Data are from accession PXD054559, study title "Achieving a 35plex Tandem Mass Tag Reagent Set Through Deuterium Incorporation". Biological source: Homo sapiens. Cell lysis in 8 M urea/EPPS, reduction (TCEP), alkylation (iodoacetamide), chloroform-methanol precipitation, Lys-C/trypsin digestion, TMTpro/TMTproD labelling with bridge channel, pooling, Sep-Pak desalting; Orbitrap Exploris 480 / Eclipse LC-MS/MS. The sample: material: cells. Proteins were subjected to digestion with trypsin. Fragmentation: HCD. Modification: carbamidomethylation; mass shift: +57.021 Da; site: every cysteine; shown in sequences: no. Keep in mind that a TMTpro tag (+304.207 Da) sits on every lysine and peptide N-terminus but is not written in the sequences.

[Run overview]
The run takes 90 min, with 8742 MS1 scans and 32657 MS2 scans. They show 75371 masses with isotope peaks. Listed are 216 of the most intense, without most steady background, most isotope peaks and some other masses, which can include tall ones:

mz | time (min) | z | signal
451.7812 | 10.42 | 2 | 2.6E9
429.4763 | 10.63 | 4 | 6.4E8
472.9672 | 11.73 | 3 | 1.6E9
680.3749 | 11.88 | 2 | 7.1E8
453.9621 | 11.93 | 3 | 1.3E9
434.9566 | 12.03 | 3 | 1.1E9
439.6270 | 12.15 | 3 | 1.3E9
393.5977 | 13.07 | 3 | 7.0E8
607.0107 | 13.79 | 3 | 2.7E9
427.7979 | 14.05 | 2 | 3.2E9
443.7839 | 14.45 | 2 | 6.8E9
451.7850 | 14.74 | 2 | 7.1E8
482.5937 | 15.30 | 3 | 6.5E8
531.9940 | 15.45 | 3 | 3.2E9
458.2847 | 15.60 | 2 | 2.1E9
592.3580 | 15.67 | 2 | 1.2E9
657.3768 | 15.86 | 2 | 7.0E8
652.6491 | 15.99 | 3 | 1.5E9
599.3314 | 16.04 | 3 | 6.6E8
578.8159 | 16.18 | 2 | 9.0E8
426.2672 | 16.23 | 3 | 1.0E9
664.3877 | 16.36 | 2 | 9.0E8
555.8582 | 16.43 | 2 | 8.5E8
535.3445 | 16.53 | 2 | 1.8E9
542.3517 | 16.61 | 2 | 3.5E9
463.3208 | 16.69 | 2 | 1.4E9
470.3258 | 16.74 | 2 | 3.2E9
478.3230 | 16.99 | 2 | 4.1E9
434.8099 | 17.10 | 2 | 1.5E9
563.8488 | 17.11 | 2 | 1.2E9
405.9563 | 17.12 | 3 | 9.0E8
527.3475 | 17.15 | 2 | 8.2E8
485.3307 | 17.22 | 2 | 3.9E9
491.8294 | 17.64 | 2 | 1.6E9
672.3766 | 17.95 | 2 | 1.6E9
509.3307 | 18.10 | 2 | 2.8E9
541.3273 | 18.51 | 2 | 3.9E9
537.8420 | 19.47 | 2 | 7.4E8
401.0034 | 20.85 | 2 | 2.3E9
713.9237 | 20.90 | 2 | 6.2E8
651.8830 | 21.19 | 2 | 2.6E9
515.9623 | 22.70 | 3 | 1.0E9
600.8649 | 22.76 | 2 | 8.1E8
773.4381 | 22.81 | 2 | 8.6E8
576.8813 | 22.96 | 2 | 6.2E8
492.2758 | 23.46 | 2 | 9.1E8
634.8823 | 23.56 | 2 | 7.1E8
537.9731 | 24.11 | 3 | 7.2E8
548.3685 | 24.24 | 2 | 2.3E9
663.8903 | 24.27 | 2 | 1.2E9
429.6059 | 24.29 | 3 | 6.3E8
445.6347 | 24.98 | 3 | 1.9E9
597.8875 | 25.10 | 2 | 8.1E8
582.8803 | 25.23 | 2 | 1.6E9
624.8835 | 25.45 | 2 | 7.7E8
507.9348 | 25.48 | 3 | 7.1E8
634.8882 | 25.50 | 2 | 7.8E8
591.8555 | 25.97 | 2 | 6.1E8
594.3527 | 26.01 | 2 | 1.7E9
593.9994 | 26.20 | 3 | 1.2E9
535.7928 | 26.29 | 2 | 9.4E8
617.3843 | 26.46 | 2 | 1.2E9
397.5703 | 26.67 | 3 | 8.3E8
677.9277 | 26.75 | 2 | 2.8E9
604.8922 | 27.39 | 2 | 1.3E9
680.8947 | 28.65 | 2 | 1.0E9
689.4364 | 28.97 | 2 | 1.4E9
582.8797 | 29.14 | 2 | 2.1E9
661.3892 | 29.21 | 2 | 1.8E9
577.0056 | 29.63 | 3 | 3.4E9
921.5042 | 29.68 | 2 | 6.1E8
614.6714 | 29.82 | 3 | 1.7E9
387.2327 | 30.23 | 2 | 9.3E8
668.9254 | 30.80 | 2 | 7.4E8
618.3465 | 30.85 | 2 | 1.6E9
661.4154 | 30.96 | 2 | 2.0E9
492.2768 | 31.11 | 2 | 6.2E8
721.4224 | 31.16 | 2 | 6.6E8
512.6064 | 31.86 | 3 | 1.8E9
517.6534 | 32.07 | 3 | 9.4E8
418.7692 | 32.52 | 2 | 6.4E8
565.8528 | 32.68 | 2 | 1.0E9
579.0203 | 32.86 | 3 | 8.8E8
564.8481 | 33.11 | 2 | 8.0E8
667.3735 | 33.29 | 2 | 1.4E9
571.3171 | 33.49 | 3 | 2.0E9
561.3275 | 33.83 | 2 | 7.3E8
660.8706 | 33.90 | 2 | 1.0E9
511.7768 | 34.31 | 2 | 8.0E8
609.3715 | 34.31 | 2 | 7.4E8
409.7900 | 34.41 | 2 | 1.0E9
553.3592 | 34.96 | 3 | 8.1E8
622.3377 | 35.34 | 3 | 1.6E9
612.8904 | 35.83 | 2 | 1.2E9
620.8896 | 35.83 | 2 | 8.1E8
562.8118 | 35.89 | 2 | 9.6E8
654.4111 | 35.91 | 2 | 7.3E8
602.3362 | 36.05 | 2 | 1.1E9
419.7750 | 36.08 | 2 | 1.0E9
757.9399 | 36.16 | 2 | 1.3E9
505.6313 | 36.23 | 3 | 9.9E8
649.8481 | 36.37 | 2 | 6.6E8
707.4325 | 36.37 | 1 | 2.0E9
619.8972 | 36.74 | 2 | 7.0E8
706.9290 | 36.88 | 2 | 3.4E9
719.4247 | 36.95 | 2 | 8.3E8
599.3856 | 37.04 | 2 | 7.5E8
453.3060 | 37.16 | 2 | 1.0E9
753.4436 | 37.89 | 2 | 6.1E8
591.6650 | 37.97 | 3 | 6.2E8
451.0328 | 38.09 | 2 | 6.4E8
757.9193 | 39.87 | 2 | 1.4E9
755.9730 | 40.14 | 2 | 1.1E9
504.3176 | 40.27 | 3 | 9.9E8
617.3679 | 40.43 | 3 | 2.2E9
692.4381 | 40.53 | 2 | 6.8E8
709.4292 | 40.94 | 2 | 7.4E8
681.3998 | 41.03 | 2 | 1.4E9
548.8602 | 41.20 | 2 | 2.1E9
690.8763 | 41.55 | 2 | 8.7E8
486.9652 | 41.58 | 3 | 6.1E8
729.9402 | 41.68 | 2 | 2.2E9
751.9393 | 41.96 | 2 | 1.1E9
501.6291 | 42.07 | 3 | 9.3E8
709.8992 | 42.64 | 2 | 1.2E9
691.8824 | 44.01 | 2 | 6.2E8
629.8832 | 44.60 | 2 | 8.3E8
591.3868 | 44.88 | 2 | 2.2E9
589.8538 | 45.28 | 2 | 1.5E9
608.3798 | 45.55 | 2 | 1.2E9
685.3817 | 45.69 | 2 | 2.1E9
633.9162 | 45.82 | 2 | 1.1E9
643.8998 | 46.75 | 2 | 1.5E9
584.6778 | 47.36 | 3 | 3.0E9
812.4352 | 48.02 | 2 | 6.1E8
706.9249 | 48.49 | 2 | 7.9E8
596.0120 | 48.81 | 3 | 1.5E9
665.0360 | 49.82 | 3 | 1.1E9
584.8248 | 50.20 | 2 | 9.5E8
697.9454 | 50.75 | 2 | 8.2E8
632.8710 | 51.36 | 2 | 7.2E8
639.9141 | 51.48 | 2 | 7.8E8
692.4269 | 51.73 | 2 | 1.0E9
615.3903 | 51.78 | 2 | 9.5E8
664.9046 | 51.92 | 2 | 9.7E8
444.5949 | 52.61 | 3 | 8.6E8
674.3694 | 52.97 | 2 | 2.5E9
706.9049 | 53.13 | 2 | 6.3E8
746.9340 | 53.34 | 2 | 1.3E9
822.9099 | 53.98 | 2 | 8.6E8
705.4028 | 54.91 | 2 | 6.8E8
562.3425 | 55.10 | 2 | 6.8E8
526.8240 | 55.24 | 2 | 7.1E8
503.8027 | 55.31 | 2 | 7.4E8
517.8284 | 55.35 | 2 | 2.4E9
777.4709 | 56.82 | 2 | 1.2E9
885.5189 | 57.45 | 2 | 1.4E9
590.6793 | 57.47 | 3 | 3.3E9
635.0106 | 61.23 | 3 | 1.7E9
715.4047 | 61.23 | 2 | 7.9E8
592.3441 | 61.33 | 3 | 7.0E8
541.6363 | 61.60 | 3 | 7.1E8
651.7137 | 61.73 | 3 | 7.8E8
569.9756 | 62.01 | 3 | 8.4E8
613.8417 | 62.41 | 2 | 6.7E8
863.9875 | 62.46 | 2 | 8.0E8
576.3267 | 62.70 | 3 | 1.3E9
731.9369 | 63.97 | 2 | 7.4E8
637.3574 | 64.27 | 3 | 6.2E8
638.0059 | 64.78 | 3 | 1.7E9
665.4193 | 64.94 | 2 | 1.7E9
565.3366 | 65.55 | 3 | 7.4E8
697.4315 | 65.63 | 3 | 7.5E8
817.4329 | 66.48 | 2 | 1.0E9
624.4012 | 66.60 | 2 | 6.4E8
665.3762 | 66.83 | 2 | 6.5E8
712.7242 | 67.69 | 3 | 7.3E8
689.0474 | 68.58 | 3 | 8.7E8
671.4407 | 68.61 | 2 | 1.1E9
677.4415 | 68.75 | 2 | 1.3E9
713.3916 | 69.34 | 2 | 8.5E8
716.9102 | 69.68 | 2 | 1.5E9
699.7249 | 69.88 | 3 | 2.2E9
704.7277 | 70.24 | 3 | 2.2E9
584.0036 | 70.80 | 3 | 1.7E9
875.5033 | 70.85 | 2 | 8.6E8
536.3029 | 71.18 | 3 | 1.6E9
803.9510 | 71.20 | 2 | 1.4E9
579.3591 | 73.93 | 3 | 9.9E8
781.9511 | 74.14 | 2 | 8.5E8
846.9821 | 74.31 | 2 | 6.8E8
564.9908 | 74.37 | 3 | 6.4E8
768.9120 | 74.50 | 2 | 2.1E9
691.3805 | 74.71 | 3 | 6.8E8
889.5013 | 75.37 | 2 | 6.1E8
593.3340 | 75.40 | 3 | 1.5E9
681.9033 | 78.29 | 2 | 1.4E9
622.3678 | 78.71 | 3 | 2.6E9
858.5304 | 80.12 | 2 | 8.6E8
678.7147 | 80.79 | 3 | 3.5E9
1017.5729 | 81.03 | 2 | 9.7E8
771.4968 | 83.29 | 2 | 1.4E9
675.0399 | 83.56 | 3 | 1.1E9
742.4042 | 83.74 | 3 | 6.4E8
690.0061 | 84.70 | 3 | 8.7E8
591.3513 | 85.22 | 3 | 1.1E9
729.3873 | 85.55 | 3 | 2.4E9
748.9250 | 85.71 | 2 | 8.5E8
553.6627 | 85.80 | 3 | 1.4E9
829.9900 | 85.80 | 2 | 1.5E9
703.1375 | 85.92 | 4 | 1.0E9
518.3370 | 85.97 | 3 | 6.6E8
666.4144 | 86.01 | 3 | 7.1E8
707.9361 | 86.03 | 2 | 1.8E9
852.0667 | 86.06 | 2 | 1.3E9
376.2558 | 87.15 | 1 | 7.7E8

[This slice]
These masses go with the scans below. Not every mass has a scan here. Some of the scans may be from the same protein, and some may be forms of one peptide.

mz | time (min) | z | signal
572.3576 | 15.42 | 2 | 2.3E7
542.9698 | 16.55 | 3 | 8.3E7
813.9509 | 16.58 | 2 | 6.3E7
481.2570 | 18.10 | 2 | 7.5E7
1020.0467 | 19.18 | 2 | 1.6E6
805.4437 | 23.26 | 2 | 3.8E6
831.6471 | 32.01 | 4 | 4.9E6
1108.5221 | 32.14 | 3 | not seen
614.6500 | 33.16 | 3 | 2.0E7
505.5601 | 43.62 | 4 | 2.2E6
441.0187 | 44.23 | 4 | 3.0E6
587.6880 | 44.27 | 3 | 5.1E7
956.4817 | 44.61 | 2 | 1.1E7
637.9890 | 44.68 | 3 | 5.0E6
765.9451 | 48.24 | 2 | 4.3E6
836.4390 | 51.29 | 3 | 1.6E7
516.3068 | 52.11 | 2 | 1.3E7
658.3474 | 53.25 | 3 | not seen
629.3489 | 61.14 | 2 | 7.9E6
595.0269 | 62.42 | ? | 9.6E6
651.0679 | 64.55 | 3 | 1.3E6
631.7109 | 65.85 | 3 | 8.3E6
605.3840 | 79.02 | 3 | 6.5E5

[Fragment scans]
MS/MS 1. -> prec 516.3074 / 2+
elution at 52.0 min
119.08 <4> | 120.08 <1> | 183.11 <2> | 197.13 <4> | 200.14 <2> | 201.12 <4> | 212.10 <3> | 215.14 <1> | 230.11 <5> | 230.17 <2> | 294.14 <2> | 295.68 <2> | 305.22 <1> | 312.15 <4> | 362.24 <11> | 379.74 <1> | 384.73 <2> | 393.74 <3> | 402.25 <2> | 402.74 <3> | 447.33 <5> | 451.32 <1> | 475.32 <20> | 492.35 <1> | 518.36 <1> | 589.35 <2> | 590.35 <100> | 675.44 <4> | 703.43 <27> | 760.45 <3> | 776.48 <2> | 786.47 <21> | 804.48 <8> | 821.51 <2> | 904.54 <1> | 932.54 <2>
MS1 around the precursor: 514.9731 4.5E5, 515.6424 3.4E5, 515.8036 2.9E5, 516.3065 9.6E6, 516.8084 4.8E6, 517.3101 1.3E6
Ranked matches: unassigned

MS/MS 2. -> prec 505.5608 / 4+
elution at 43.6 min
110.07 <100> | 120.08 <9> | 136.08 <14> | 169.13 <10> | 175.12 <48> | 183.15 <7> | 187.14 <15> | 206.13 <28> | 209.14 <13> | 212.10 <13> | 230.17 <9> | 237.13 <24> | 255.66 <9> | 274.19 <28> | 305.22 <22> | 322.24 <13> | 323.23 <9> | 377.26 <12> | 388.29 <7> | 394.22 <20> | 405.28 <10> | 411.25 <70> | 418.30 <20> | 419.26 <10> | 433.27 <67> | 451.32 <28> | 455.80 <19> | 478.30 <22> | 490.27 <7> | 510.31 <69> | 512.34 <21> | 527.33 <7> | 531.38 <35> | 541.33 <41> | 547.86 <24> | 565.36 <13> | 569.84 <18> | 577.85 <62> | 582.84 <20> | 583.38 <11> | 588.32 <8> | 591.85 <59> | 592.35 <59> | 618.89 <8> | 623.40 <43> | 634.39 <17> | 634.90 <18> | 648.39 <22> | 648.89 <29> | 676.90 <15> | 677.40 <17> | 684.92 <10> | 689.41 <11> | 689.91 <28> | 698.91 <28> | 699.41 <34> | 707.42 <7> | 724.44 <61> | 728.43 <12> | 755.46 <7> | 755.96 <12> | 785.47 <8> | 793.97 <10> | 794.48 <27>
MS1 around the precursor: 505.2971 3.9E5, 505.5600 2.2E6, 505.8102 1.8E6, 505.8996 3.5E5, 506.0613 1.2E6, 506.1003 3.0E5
Ranked matches:
* QPLARPNTLTLVHVR: 0.99
Marked peaks:
110.07 H immonium
175.12 y1
206.13 y3(2+)
209.14 internal-VH-CO
212.10 internal-PN
237.13 internal-VH
255.66 y4(2+)
274.19 y2
305.22 cleaved tag
394.22 y3-NH3
405.28 a1
411.25 y3
433.27 b1
510.31 y4
541.33 b7(2+)
582.84 b8-H2O(2+)
591.85 b8(2+)
592.35 b8(2+) isotope
623.40 y5
648.39 b9(2+)
648.89 b9(2+) isotope
689.91 b10-H2O(2+)
698.91 b10(2+)
699.41 b10(2+) isotope
707.42 y6-NH3
724.44 y6
755.46 b11(2+)
755.96 b11(2+) isotope
785.47 y14-NH3(2+)
793.97 y14(2+)

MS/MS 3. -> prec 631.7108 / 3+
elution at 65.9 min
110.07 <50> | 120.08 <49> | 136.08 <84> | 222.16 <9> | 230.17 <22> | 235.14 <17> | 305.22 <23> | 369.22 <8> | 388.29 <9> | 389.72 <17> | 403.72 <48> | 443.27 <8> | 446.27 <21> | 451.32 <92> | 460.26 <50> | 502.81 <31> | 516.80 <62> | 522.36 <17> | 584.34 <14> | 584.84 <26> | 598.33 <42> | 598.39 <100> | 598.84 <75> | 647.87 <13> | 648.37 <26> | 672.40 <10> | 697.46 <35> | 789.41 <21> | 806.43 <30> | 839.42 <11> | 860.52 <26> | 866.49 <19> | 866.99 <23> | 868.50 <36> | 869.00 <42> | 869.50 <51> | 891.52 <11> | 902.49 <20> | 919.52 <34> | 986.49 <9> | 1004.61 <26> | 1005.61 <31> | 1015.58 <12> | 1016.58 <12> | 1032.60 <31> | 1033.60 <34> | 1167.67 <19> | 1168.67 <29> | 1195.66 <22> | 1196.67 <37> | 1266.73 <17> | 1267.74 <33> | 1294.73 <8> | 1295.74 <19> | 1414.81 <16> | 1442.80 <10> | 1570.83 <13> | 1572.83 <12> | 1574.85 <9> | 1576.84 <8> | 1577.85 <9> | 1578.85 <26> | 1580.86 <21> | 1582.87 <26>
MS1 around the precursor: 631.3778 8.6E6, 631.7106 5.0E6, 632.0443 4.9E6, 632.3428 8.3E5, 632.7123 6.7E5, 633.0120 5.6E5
Ranked matches:
* RESELIYVFK as its M+1 isotope: 0.99
Marked peaks:
120.08 F immonium
136.08 Y immonium
305.22 cleaved tag
403.72 b4(2+)
451.32 y1
460.26 b5(2+)
516.80 b6(2+)
598.33 b7(2+)
598.39 y2
598.84 b7(2+) isotope
647.87 b8(2+)
648.37 b8(2+) isotope
697.46 y3
789.41 b4-NH3
806.43 b4
860.52 y4
891.52 a5
902.49 b5-NH3
919.52 b5
1004.61 a6
1005.61 a6 isotope
1015.58 b6-NH3
1016.58 b6-NH3 isotope
1032.60 b6
1033.60 b6 isotope
1167.67 a7
1168.67 a7 isotope
1195.66 b7
1196.67 b7 isotope
1266.73 a8
1267.74 a8 isotope
1294.73 b8
1295.74 b8 isotope

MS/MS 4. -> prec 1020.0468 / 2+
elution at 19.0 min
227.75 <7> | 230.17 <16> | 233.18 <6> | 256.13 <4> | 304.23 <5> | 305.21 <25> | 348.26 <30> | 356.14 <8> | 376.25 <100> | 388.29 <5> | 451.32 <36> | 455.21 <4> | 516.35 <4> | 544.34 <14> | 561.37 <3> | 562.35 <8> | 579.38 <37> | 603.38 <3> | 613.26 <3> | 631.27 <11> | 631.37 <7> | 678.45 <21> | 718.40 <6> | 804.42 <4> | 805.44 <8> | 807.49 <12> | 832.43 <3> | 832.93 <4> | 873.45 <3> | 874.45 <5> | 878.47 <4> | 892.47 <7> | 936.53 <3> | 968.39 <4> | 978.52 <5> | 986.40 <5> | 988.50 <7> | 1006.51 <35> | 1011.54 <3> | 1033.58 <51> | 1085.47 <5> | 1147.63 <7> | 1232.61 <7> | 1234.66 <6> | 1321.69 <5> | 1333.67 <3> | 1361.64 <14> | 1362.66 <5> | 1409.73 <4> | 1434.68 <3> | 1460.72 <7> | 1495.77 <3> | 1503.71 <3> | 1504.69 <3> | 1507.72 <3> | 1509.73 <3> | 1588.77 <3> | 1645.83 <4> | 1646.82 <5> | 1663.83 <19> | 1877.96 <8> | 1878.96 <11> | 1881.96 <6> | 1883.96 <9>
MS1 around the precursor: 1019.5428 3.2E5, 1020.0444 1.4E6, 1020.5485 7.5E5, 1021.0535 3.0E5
Ranked matches:
* APASSSSNPEEVQK: 0.99
Marked peaks:
256.13 internal-PAS
305.21 cleaved tag
348.26 a1
356.14 internal-PEE
376.25 b1
451.32 y1
455.21 internal-PEEV
516.35 a3
544.34 b3
561.37 y2-H2O
562.35 y2-NH3
579.38 y2
603.38 a4
631.37 b4
678.45 y3
718.40 b5
805.44 b6
807.49 y4
832.43 y13(2+)
832.93 y13(2+) isotope
874.45 b7-H2O
892.47 b7
936.53 y5
978.52 a8
988.50 b8-H2O
1006.51 b8
1011.54 parent-NH3(2+)
1033.58 y6
1147.63 y7
1232.61 b10
1234.66 y8
1321.69 y9
1361.64 b11
1460.72 b12
1495.77 y11
1588.77 b13
1645.83 y13-H2O
1646.82 y13-NH3
1663.83 y13

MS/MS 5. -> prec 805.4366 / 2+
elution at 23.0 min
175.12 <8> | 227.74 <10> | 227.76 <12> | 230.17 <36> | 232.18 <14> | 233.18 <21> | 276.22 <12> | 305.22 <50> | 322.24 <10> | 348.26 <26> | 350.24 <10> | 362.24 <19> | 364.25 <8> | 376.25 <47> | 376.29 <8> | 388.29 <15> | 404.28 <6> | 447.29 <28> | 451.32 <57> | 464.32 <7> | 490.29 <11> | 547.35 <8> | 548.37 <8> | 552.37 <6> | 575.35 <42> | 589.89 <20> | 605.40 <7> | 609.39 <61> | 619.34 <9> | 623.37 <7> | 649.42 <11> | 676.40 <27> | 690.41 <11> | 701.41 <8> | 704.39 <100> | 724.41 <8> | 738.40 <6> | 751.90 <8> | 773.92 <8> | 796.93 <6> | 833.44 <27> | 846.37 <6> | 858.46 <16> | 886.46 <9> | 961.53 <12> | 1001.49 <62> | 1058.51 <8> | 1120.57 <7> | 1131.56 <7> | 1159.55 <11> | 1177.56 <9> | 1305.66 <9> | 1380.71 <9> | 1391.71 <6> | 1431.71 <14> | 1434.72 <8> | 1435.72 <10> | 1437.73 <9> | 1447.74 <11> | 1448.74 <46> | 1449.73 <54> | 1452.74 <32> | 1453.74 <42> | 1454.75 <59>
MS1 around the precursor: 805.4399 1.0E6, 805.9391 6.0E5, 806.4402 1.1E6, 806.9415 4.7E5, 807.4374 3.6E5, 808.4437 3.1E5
Ranked matches:
* GQEN(-nh3)GLDGTK: 0.70
Marked peaks:
305.22 cleaved tag
362.24 b1
451.32 y1
490.29 b2
552.37 y2
609.39 y3
619.34 b3
724.41 y4
796.93 parent-NH3(2+)
858.46 a6
886.46 b6
1001.49 b7
1058.51 b8
1120.57 y8
1131.56 a9
1159.55 b9

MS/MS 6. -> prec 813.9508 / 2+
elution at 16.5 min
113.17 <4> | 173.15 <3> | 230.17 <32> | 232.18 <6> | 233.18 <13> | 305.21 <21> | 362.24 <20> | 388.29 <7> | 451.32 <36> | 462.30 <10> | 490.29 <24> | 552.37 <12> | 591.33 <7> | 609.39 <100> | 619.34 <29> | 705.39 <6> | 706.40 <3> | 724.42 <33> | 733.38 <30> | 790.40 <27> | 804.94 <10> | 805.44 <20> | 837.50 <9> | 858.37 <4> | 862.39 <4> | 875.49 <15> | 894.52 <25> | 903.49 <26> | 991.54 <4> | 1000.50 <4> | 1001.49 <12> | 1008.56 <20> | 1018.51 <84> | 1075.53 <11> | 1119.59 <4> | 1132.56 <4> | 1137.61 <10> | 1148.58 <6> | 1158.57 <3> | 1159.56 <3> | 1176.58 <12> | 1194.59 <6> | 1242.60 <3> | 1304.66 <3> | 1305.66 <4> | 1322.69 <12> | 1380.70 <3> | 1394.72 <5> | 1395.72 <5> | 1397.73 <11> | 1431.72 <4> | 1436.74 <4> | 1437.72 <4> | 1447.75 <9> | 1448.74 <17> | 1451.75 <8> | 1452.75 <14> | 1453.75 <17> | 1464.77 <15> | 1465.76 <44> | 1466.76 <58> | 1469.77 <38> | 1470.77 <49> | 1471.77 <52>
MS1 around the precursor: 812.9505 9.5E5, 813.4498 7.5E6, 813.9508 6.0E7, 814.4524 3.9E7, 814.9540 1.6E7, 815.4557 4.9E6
Ranked matches:
* GQENGLDGTK: 0.99
Marked peaks:
305.21 cleaved tag
362.24 b1
451.32 y1
462.30 a2
490.29 b2
552.37 y2
609.39 y3
619.34 b3
705.39 a4
706.40 y4-H2O
724.42 y4
733.38 b4
790.40 b5
804.94 parent-H2O(2+)
805.44 parent-NH3(2+)
837.50 y5
875.49 a6
894.52 y6
903.49 b6
991.54 y7-NH3
1000.50 b7-H2O
1001.49 b7-NH3
1008.56 y7
1018.51 b7
1075.53 b8
1119.59 y8-H2O
1137.61 y8
1148.58 a9
1158.57 b9-H2O
1159.56 b9-NH3
1176.58 b9

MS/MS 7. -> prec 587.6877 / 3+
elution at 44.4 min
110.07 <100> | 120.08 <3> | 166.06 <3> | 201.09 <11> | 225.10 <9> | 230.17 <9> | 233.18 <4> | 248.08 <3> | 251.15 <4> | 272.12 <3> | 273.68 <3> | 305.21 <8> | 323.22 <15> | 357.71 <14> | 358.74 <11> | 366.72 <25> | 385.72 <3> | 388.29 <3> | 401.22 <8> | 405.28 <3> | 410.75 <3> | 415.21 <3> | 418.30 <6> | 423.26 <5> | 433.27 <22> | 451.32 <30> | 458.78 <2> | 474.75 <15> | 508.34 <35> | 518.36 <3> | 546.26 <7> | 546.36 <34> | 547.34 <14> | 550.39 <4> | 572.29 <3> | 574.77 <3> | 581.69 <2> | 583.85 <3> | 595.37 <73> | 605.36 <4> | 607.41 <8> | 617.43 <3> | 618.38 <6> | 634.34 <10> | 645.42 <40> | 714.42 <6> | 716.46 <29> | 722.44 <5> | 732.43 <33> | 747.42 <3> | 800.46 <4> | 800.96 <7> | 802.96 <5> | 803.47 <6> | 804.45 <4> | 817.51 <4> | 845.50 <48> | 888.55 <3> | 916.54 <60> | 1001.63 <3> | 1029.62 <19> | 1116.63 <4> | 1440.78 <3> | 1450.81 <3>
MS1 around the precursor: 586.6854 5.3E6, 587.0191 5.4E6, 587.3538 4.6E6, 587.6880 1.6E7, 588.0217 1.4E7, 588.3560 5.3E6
Ranked matches:
* QLVAEAIHSGK: 0.99
Marked peaks:
110.07 H immonium
201.09 internal-AE
225.10 internal-HS
251.15 internal-IH
272.12 internal-AEA
305.21 cleaved tag
357.71 y4-H2O(2+)
366.72 y4(2+)
405.28 a1
423.26 y5(2+)
433.27 b1
451.32 y1
458.78 y6(2+)
508.34 y2
518.36 a2
546.36 b2
581.69 parent-H2O(3+)
583.85 b8(2+)
595.37 y3
617.43 a3
645.42 b3
714.42 y4-H2O
716.46 b4
732.43 y4
817.51 a5
845.50 b5
888.55 a6
916.54 b6
1001.63 a7
1029.62 b7
1116.63 y8

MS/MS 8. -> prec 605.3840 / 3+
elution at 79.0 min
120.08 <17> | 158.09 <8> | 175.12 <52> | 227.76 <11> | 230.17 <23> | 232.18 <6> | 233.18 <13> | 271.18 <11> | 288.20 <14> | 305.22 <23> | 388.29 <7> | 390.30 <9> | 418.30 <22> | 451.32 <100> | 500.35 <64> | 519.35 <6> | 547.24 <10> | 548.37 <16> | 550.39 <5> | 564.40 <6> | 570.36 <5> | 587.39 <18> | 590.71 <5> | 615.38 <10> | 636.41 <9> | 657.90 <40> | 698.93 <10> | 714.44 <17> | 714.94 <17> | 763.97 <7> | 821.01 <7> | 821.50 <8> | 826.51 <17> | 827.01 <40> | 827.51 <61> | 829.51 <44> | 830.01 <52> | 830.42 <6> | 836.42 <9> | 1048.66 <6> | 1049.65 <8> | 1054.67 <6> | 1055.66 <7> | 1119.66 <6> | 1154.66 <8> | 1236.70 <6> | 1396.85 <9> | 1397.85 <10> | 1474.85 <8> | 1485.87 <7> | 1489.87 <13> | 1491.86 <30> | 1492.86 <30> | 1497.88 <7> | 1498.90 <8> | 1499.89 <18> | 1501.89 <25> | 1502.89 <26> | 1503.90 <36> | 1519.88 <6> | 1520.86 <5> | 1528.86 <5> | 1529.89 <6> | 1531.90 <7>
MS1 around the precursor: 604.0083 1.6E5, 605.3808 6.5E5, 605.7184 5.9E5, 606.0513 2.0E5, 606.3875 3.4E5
Ranked matches:
* ITTFKDLVIR: 0.99
Marked peaks:
120.08 F immonium
158.09 y1-NH3
175.12 y1
271.18 y2-NH3
288.20 y2
305.22 cleaved tag
390.30 a1
418.30 b1
500.35 y4
519.35 b2
615.38 y5
657.90 b6(2+)
698.93 y9(2+)
714.44 b7(2+)
714.94 b7(2+) isotope
763.97 b8(2+)
1396.85 y9
1397.85 y9 isotope

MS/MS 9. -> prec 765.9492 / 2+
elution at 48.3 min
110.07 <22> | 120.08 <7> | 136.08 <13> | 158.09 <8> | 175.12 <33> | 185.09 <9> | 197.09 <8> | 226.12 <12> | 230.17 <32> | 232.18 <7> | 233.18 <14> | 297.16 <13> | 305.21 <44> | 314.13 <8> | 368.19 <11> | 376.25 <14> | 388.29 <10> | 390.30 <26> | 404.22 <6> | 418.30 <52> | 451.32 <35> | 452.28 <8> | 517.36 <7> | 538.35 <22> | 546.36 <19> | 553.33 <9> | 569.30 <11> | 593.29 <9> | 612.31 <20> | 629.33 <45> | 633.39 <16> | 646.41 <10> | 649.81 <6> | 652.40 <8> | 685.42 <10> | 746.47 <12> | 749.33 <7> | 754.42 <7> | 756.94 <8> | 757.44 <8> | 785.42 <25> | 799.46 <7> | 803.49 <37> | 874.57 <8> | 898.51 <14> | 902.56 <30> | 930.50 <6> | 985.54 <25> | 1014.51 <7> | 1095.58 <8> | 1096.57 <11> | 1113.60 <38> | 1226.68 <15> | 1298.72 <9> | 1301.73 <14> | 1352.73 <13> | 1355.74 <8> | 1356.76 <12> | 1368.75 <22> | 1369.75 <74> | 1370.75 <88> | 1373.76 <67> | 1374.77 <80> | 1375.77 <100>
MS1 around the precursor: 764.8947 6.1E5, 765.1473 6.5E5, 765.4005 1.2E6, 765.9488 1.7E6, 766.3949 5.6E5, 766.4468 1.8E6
Ranked matches:
* LQSLGVPGAAASR: 0.99
Marked peaks:
158.09 y1-NH3
175.12 y1
226.12 internal-PGA
297.16 internal-PGAA
305.21 cleaved tag
368.19 internal-PGAAA
390.30 a1
404.22 y4
418.30 b1
546.36 b2
612.31 y7-NH3
629.33 y7
633.39 b3
746.47 b4
756.94 parent-H2O(2+)
757.44 parent-NH3(2+)
785.42 y9
803.49 b5
874.57 a6
898.51 y10
902.56 b6
985.54 y11
1095.58 y12-H2O
1096.57 y12-NH3
1113.60 y12

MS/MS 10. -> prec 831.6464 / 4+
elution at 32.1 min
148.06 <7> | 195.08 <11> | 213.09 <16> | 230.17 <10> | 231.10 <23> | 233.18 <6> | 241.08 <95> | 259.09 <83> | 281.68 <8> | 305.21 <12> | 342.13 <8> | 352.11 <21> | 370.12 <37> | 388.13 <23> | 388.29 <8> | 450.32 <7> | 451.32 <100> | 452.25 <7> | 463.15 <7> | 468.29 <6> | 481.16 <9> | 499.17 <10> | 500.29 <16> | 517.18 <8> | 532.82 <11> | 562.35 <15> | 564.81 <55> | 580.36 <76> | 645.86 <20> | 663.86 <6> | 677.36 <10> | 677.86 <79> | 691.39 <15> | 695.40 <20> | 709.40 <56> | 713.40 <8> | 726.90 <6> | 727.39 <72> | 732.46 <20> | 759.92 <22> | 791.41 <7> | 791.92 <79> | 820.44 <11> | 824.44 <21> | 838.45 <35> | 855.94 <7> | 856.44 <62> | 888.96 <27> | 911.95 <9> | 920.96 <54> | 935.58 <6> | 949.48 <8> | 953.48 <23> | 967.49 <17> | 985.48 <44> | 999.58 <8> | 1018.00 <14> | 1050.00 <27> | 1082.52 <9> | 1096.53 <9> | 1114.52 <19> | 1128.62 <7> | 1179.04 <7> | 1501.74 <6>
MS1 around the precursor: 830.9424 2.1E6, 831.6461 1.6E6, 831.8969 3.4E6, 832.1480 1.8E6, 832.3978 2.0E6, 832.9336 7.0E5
Ranked matches:
* M(ox)KDEPEVEEEEEEEEEEEK: 0.99
Marked peaks:
231.10 internal-EE-CO
241.08 internal-EE-H2O
259.09 internal-EE
281.68 y2-H2O(2+)
305.21 cleaved tag
342.13 internal-DEP
370.12 internal-EEE-H2O
388.13 internal-EEE
451.32 y1
452.25 b1
500.29 b3(2+)
517.18 internal-EEEE
562.35 y2-H2O
564.81 b4(2+)
580.36 y2
677.86 b6(2+)
691.39 y3-H2O
709.40 y3
727.39 b7(2+)
791.92 b8(2+)
820.44 y4-H2O
838.45 y4
856.44 b9(2+)
911.95 b10-H2O(2+)
920.96 b10(2+)
935.58 b3-CH4SO
949.48 y5-H2O
967.49 y5
985.48 b11(2+)
999.58 b3
1050.00 b12(2+)
1096.53 y6
1114.52 b13(2+)
1128.62 b4
1179.04 b14(2+)

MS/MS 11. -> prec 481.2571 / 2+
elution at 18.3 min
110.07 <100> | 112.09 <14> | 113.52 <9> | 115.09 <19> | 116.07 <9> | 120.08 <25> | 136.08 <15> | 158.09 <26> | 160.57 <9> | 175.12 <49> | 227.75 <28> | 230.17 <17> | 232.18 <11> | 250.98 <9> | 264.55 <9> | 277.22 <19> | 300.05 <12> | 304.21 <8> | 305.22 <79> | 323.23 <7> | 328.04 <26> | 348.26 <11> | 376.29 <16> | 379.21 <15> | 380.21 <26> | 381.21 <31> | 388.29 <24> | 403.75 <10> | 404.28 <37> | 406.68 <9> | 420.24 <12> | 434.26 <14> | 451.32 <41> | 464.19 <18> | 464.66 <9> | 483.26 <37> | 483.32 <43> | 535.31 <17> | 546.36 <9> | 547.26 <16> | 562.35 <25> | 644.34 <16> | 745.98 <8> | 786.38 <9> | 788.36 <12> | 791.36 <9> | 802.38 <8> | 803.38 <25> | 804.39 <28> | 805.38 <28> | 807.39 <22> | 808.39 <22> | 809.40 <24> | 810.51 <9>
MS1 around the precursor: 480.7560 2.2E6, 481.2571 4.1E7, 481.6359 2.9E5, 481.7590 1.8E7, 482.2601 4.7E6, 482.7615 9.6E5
Ranked matches: no peptide assigned

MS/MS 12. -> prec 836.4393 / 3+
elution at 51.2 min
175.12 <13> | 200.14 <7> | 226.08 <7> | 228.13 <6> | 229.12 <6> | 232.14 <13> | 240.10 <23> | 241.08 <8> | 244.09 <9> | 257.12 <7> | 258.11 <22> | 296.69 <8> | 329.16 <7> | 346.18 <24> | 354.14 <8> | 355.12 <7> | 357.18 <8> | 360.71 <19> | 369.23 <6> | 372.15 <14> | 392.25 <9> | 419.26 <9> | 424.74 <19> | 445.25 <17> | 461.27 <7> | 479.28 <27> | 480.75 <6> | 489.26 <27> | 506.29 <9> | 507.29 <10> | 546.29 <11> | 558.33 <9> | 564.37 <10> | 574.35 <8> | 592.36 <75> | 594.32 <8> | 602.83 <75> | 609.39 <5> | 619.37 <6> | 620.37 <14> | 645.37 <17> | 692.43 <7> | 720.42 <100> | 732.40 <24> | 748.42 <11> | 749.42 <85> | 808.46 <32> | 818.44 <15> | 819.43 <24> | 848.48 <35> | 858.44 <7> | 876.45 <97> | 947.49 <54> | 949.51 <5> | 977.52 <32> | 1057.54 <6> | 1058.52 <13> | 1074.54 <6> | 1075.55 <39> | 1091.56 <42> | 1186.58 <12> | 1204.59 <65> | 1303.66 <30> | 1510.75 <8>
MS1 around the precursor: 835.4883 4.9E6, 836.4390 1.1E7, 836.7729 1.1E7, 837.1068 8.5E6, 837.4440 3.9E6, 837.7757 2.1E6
Ranked matches:
* SSLQQENLVEQAGSSSLVNGR: 0.99
Marked peaks:
175.12 y1
200.14 internal-NL-CO
226.08 internal-EN-H2O
228.13 internal-NL
229.12 internal-VE
232.14 y2
240.10 internal-QE-H2O
244.09 internal-EN
257.12 internal-QQ
258.11 internal-QE
329.16 y3-NH3
346.18 y3
354.14 internal-QEN-H2O
357.18 internal-ENL
372.15 internal-QEN
392.25 b1
445.25 y4
461.27 b2-H2O
479.28 b2
558.33 y5
564.37 a3
574.35 b3-H2O
592.36 b3
645.37 y6
692.43 a4
720.42 b4
732.40 y7
819.43 y8
848.48 b5
858.44 y9-H2O
876.45 y9
947.49 y10
977.52 b6
1057.54 y11-H2O
1074.54 b7-NH3
1075.55 y11
1091.56 b7
1186.58 y12-H2O
1204.59 y12
1303.66 y13

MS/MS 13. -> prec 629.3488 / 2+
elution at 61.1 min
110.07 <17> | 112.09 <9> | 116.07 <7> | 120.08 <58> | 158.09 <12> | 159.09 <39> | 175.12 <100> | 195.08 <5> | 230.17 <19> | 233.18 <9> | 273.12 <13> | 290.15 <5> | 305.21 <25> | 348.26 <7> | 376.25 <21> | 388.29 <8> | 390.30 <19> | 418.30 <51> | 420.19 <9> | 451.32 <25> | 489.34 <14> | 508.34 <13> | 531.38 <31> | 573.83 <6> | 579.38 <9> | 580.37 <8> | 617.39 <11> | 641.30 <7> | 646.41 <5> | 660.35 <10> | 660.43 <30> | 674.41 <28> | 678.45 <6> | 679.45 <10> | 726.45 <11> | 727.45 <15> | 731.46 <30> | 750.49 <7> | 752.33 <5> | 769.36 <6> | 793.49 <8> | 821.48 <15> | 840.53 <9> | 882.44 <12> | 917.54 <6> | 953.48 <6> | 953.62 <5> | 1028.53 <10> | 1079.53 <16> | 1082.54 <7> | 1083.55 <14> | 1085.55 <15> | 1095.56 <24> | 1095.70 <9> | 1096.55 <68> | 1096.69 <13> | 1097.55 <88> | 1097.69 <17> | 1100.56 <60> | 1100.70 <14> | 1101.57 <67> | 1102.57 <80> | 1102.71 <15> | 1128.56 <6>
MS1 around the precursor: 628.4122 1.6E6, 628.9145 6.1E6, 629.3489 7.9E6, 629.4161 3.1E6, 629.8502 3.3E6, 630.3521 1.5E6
Ranked matches:
* ALQGFFDR: 0.99
Marked peaks:
112.09 R-NH3 immonium
120.08 F immonium
158.09 y1-NH3
175.12 y1
273.12 y2-NH3
290.15 y2
305.21 cleaved tag
348.26 a1
376.25 b1
420.19 y3-NH3
489.34 b2
617.39 b3
641.30 y5
674.41 b4
752.33 y6-NH3
769.36 y6
793.49 a5
821.48 b5
882.44 y7

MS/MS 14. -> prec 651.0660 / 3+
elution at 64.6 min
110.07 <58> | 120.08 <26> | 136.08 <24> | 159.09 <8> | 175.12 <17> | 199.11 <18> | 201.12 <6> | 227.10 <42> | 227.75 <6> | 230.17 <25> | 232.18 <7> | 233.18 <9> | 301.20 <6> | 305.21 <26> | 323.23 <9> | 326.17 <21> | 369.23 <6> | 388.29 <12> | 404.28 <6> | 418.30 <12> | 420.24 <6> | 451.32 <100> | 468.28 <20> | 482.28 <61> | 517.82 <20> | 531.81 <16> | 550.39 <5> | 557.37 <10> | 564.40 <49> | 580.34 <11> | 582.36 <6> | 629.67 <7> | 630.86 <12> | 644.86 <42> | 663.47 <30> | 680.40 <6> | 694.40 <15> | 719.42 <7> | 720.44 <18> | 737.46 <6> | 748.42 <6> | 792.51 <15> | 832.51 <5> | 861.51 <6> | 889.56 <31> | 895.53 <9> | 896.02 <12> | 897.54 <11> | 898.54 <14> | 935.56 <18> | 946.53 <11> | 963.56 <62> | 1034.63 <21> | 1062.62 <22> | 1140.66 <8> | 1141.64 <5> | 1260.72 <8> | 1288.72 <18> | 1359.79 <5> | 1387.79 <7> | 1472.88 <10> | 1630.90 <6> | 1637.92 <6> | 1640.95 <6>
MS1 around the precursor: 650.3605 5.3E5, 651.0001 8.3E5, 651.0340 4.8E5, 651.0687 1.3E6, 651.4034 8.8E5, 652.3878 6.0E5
Ranked matches:
* RLYPEVPEVLK: 0.98
Marked peaks:
136.08 Y immonium
199.11 internal-PE-CO
227.10 internal-PE
305.21 cleaved tag
326.17 internal-PEV
369.23 b3(2+)
451.32 y1
482.28 b5(2+)
531.81 b6(2+)
557.37 b2-NH3
564.40 y2
580.34 b7(2+)
644.86 b8(2+)
663.47 y3
680.40 y9-H2O(2+)
694.40 b9(2+)
720.44 b3-NH3
737.46 b3
792.51 y4
889.56 y5
935.56 a5
946.53 b5-NH3
963.56 b5
1034.63 a6
1062.62 b6
1260.72 a8
1288.72 b8
1359.79 y9-H2O
1387.79 b9
1472.88 y10-H2O

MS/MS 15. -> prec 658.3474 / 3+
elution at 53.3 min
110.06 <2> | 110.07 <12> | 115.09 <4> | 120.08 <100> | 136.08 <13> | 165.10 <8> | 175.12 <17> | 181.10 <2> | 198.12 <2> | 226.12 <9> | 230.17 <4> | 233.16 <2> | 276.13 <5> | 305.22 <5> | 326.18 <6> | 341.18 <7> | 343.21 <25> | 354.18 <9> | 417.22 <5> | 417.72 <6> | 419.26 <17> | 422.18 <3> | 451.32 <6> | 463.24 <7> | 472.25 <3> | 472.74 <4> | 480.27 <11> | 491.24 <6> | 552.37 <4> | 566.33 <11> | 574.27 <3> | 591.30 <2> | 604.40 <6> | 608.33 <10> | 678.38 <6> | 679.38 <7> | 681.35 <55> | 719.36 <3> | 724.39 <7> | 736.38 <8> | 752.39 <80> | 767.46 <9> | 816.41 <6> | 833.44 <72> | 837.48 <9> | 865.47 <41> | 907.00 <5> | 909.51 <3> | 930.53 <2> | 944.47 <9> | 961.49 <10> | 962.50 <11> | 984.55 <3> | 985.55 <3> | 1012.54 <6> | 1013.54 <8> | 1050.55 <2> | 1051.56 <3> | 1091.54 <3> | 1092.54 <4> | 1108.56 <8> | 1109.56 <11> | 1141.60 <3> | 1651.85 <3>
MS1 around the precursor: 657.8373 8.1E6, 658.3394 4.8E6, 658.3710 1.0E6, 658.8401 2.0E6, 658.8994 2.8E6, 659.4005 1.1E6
Ranked matches:
* NFDALFQPQQHPAR: 0.99
Marked peaks:
110.07 H immonium
120.08 F immonium
175.12 y1
198.12 internal-QP-CO
226.12 internal-QP
276.13 internal-FQ
305.22 cleaved tag
326.18 y3-NH3
343.21 y3
354.18 internal-QPQ
417.22 y7(2+)
419.26 b1
463.24 y4-NH3
480.27 y4
491.24 internal-PQQH
566.33 b2
591.30 y5-NH3
608.33 y5
681.35 b3
719.36 y6-NH3
724.39 a4
736.38 y6
752.39 b4
816.41 y7-NH3
833.44 y7
837.48 a5
865.47 b5
944.47 y8-NH3
961.49 y8
962.50 y8 isotope
984.55 a6
985.55 a6 isotope
1012.54 b6
1013.54 b6 isotope
1091.54 y9-NH3
1092.54 y9-NH3 isotope
1108.56 y9

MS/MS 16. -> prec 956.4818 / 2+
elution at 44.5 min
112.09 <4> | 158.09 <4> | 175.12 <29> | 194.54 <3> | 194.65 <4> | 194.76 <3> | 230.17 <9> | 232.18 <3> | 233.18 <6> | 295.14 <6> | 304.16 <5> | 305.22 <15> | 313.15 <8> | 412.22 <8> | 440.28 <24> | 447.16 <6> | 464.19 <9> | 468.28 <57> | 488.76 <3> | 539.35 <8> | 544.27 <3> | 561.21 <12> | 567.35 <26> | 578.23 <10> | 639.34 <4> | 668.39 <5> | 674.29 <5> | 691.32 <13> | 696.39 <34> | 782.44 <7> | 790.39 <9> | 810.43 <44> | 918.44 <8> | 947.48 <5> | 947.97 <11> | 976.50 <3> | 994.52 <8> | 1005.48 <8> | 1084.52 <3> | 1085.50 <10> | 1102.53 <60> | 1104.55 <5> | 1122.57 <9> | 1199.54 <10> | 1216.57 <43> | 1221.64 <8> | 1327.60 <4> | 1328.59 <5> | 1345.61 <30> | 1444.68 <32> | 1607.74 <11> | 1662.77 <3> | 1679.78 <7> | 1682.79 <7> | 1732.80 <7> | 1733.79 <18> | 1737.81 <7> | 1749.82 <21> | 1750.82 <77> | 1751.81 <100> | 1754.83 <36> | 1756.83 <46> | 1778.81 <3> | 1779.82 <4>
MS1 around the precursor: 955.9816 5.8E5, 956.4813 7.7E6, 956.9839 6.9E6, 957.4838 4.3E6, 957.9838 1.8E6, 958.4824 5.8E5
Ranked matches:
* YVENPSQVLNCER: 0.99
Marked peaks:
112.09 R-NH3 immonium
158.09 y1-NH3
175.12 y1
295.14 internal-PSQ-H2O
304.16 y2
305.22 cleaved tag
313.15 internal-PSQ
412.22 internal-PSQV
440.28 a1
447.16 y3-NH3
464.19 y3
468.28 b1
539.35 a2
561.21 y4-NH3
567.35 b2
578.23 y4
639.34 internal-PSQVLN
668.39 a3
674.29 y5-NH3
691.32 y5
696.39 b3
782.44 a4
790.39 y6
810.43 b4
918.44 y7
947.48 parent-H2O(2+)
947.97 parent-NH3(2+)
976.50 b6-H2O
994.52 b6
1005.48 y8
1084.52 y9-H2O
1085.50 y9-NH3
1102.53 y9
1104.55 b7-H2O
1122.57 b7
1199.54 y10-NH3
1216.57 y10
1221.64 b8
1327.60 y11-H2O
1328.59 y11-NH3
1345.61 y11
1444.68 y12

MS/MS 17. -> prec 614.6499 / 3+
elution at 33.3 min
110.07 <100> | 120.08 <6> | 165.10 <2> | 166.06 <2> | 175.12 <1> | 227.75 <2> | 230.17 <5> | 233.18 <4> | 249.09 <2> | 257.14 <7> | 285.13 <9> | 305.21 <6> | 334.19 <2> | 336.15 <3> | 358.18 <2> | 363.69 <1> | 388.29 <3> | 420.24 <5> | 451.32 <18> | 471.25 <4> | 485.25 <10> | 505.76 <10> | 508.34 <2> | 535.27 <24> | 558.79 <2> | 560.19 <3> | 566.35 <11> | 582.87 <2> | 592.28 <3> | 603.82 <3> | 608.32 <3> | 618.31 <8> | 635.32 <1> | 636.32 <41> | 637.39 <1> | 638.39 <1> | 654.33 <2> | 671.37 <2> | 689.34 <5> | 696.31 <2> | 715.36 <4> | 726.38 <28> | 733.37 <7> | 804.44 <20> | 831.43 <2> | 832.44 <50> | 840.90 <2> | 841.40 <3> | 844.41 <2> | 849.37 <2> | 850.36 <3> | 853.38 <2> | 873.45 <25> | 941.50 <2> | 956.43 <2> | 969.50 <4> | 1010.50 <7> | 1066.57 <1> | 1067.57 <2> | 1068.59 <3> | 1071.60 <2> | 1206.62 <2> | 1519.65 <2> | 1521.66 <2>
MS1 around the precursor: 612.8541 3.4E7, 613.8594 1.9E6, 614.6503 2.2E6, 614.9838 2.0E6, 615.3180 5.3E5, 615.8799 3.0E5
Ranked matches:
* DDTPVHFCDK: 0.99
Marked peaks:
110.07 H immonium
120.08 F immonium
257.14 internal-HF-CO
285.13 internal-HF
305.21 cleaved tag
334.19 internal-PVH
363.69 y3(2+)
420.24 b1
451.32 y1
485.25 b6(2+)
505.76 y5(2+)
535.27 b2
558.79 b7(2+)
560.19 internal-HFCD
566.35 y2
603.82 y7(2+)
608.32 a3
618.31 b3-H2O
636.32 b3
654.33 y8(2+)
696.31 b9(2+)
715.36 b4-H2O
726.38 y3
733.37 b4
804.44 a5
832.44 b5
873.45 y4
941.50 a6
969.50 b6
1010.50 y5
1206.62 y7

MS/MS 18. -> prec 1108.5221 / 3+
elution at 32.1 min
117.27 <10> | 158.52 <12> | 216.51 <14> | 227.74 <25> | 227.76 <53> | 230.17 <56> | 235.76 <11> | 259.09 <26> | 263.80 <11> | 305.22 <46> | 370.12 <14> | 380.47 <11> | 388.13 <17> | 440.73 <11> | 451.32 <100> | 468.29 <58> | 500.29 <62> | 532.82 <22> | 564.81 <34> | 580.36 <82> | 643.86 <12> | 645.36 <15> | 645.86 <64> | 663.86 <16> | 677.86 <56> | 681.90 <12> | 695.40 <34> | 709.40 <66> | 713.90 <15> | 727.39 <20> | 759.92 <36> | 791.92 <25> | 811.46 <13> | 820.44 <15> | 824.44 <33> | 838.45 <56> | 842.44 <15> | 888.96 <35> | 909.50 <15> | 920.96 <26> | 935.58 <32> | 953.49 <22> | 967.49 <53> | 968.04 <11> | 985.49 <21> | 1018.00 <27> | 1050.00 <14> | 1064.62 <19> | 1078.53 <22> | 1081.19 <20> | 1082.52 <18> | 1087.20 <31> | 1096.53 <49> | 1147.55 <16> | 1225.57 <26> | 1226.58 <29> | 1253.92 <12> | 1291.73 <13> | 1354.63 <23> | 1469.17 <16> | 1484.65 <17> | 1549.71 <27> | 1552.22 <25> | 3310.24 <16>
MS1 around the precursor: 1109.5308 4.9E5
Same neutral mass as scan 10, in a different charge state and at about the same time. The peaks in common include that scan's b10(2+), b12(2+), y1, y2, y3, y4, y5 and y6.
Ranked matches:
* M(ox)KDEPEVEEEEEEEEEEEK: 0.99
Marked peaks:
259.09 internal-EE
305.22 cleaved tag
370.12 internal-EEE-H2O
388.13 internal-EEE
451.32 y1
500.29 b3(2+)
564.81 b4(2+)
580.36 y2
677.86 b6(2+)
709.40 y3
727.39 b7(2+)
791.92 b8(2+)
820.44 y4-H2O
838.45 y4
920.96 b10(2+)
935.58 b3-CH4SO
967.49 y5
1050.00 b12(2+)
1064.62 b4-CH4SO
1087.20 parent-CH4SO(3+)
1096.53 y6
1225.57 y7
1226.58 y7 isotope
1354.63 y8

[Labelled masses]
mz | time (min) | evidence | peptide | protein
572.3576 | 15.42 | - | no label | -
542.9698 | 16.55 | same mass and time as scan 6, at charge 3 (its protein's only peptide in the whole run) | GQENGLDGTK | UBAP2L (rests on one peptide)
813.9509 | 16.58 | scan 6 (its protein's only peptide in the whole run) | GQENGLDGTK | UBAP2L (rests on one peptide)
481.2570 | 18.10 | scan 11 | no label | -
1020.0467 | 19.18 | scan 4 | APASSSSNPEEVQK | SLC4A1AP
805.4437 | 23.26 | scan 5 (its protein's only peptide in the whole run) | GQEN(-nh3)GLDGTK (uncertain) | UBAP2L, if the peptide is right (rests on one peptide)
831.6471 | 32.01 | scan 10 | M(ox)KDEPEVEEEEEEEEEEEK | SLC4A1AP
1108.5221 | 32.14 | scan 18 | M(ox)KDEPEVEEEEEEEEEEEK | SLC4A1AP
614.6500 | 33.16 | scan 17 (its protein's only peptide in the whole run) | DDTPVHFCDK | CBLL1 (rests on one peptide)
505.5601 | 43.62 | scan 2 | QPLARPNTLTLVHVR | NUP155
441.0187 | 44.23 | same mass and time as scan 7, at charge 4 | QLVAEAIHSGK | SLC4A1AP
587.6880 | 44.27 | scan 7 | QLVAEAIHSGK | SLC4A1AP
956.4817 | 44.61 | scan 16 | YVENPSQVLNCER | NUP155
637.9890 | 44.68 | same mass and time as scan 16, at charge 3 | YVENPSQVLNCER | NUP155
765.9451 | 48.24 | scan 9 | LQSLGVPGAAASR | MDP1
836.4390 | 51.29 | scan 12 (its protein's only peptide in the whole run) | SSLQQENLVEQAGSSSLVNGR | MICALL1 (rests on one peptide)
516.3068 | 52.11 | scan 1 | no label | -
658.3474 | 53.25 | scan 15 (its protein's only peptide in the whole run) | NFDALFQPQQHPAR | FARSA (rests on one peptide)
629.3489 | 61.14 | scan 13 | ALQGFFDR | SLC4A1AP
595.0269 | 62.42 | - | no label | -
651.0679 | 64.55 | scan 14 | RLYPEVPEVLK | MDP1
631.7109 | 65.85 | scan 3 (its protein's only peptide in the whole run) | RESELIYVFK as its M+1 isotope | MICALL1 (rests on one peptide)
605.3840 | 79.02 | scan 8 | ITTFKDLVIR | NUP155

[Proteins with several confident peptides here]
- Scans 2, 8 and 16: 3 peptides of Nuclear pore complex protein Nup155 (NUP155, O75694). These scans cover residues 377-391, 820-829 and 1334-1346 of its 1391 residues.
- Scans 3 and 12: 2 peptides of MICAL-like protein 1 (MICALL1, Q8N3F8). These scans cover residues 323-343 and 738-747 of its 863 residues.
- Scans 4, 7, 10, 13 and 18: 4 peptides of Kanadaptin (SLC4A1AP, Q9BWU0). These scans cover residues 35-48, 319-326, 358-368 and 587-605 of its 742 residues.
- Scans 9 and 14: 2 peptides of Magnesium-dependent phosphatase 1 (MDP1, Q86V88). These scans cover residues 46-56 and 58-70 of its 176 residues.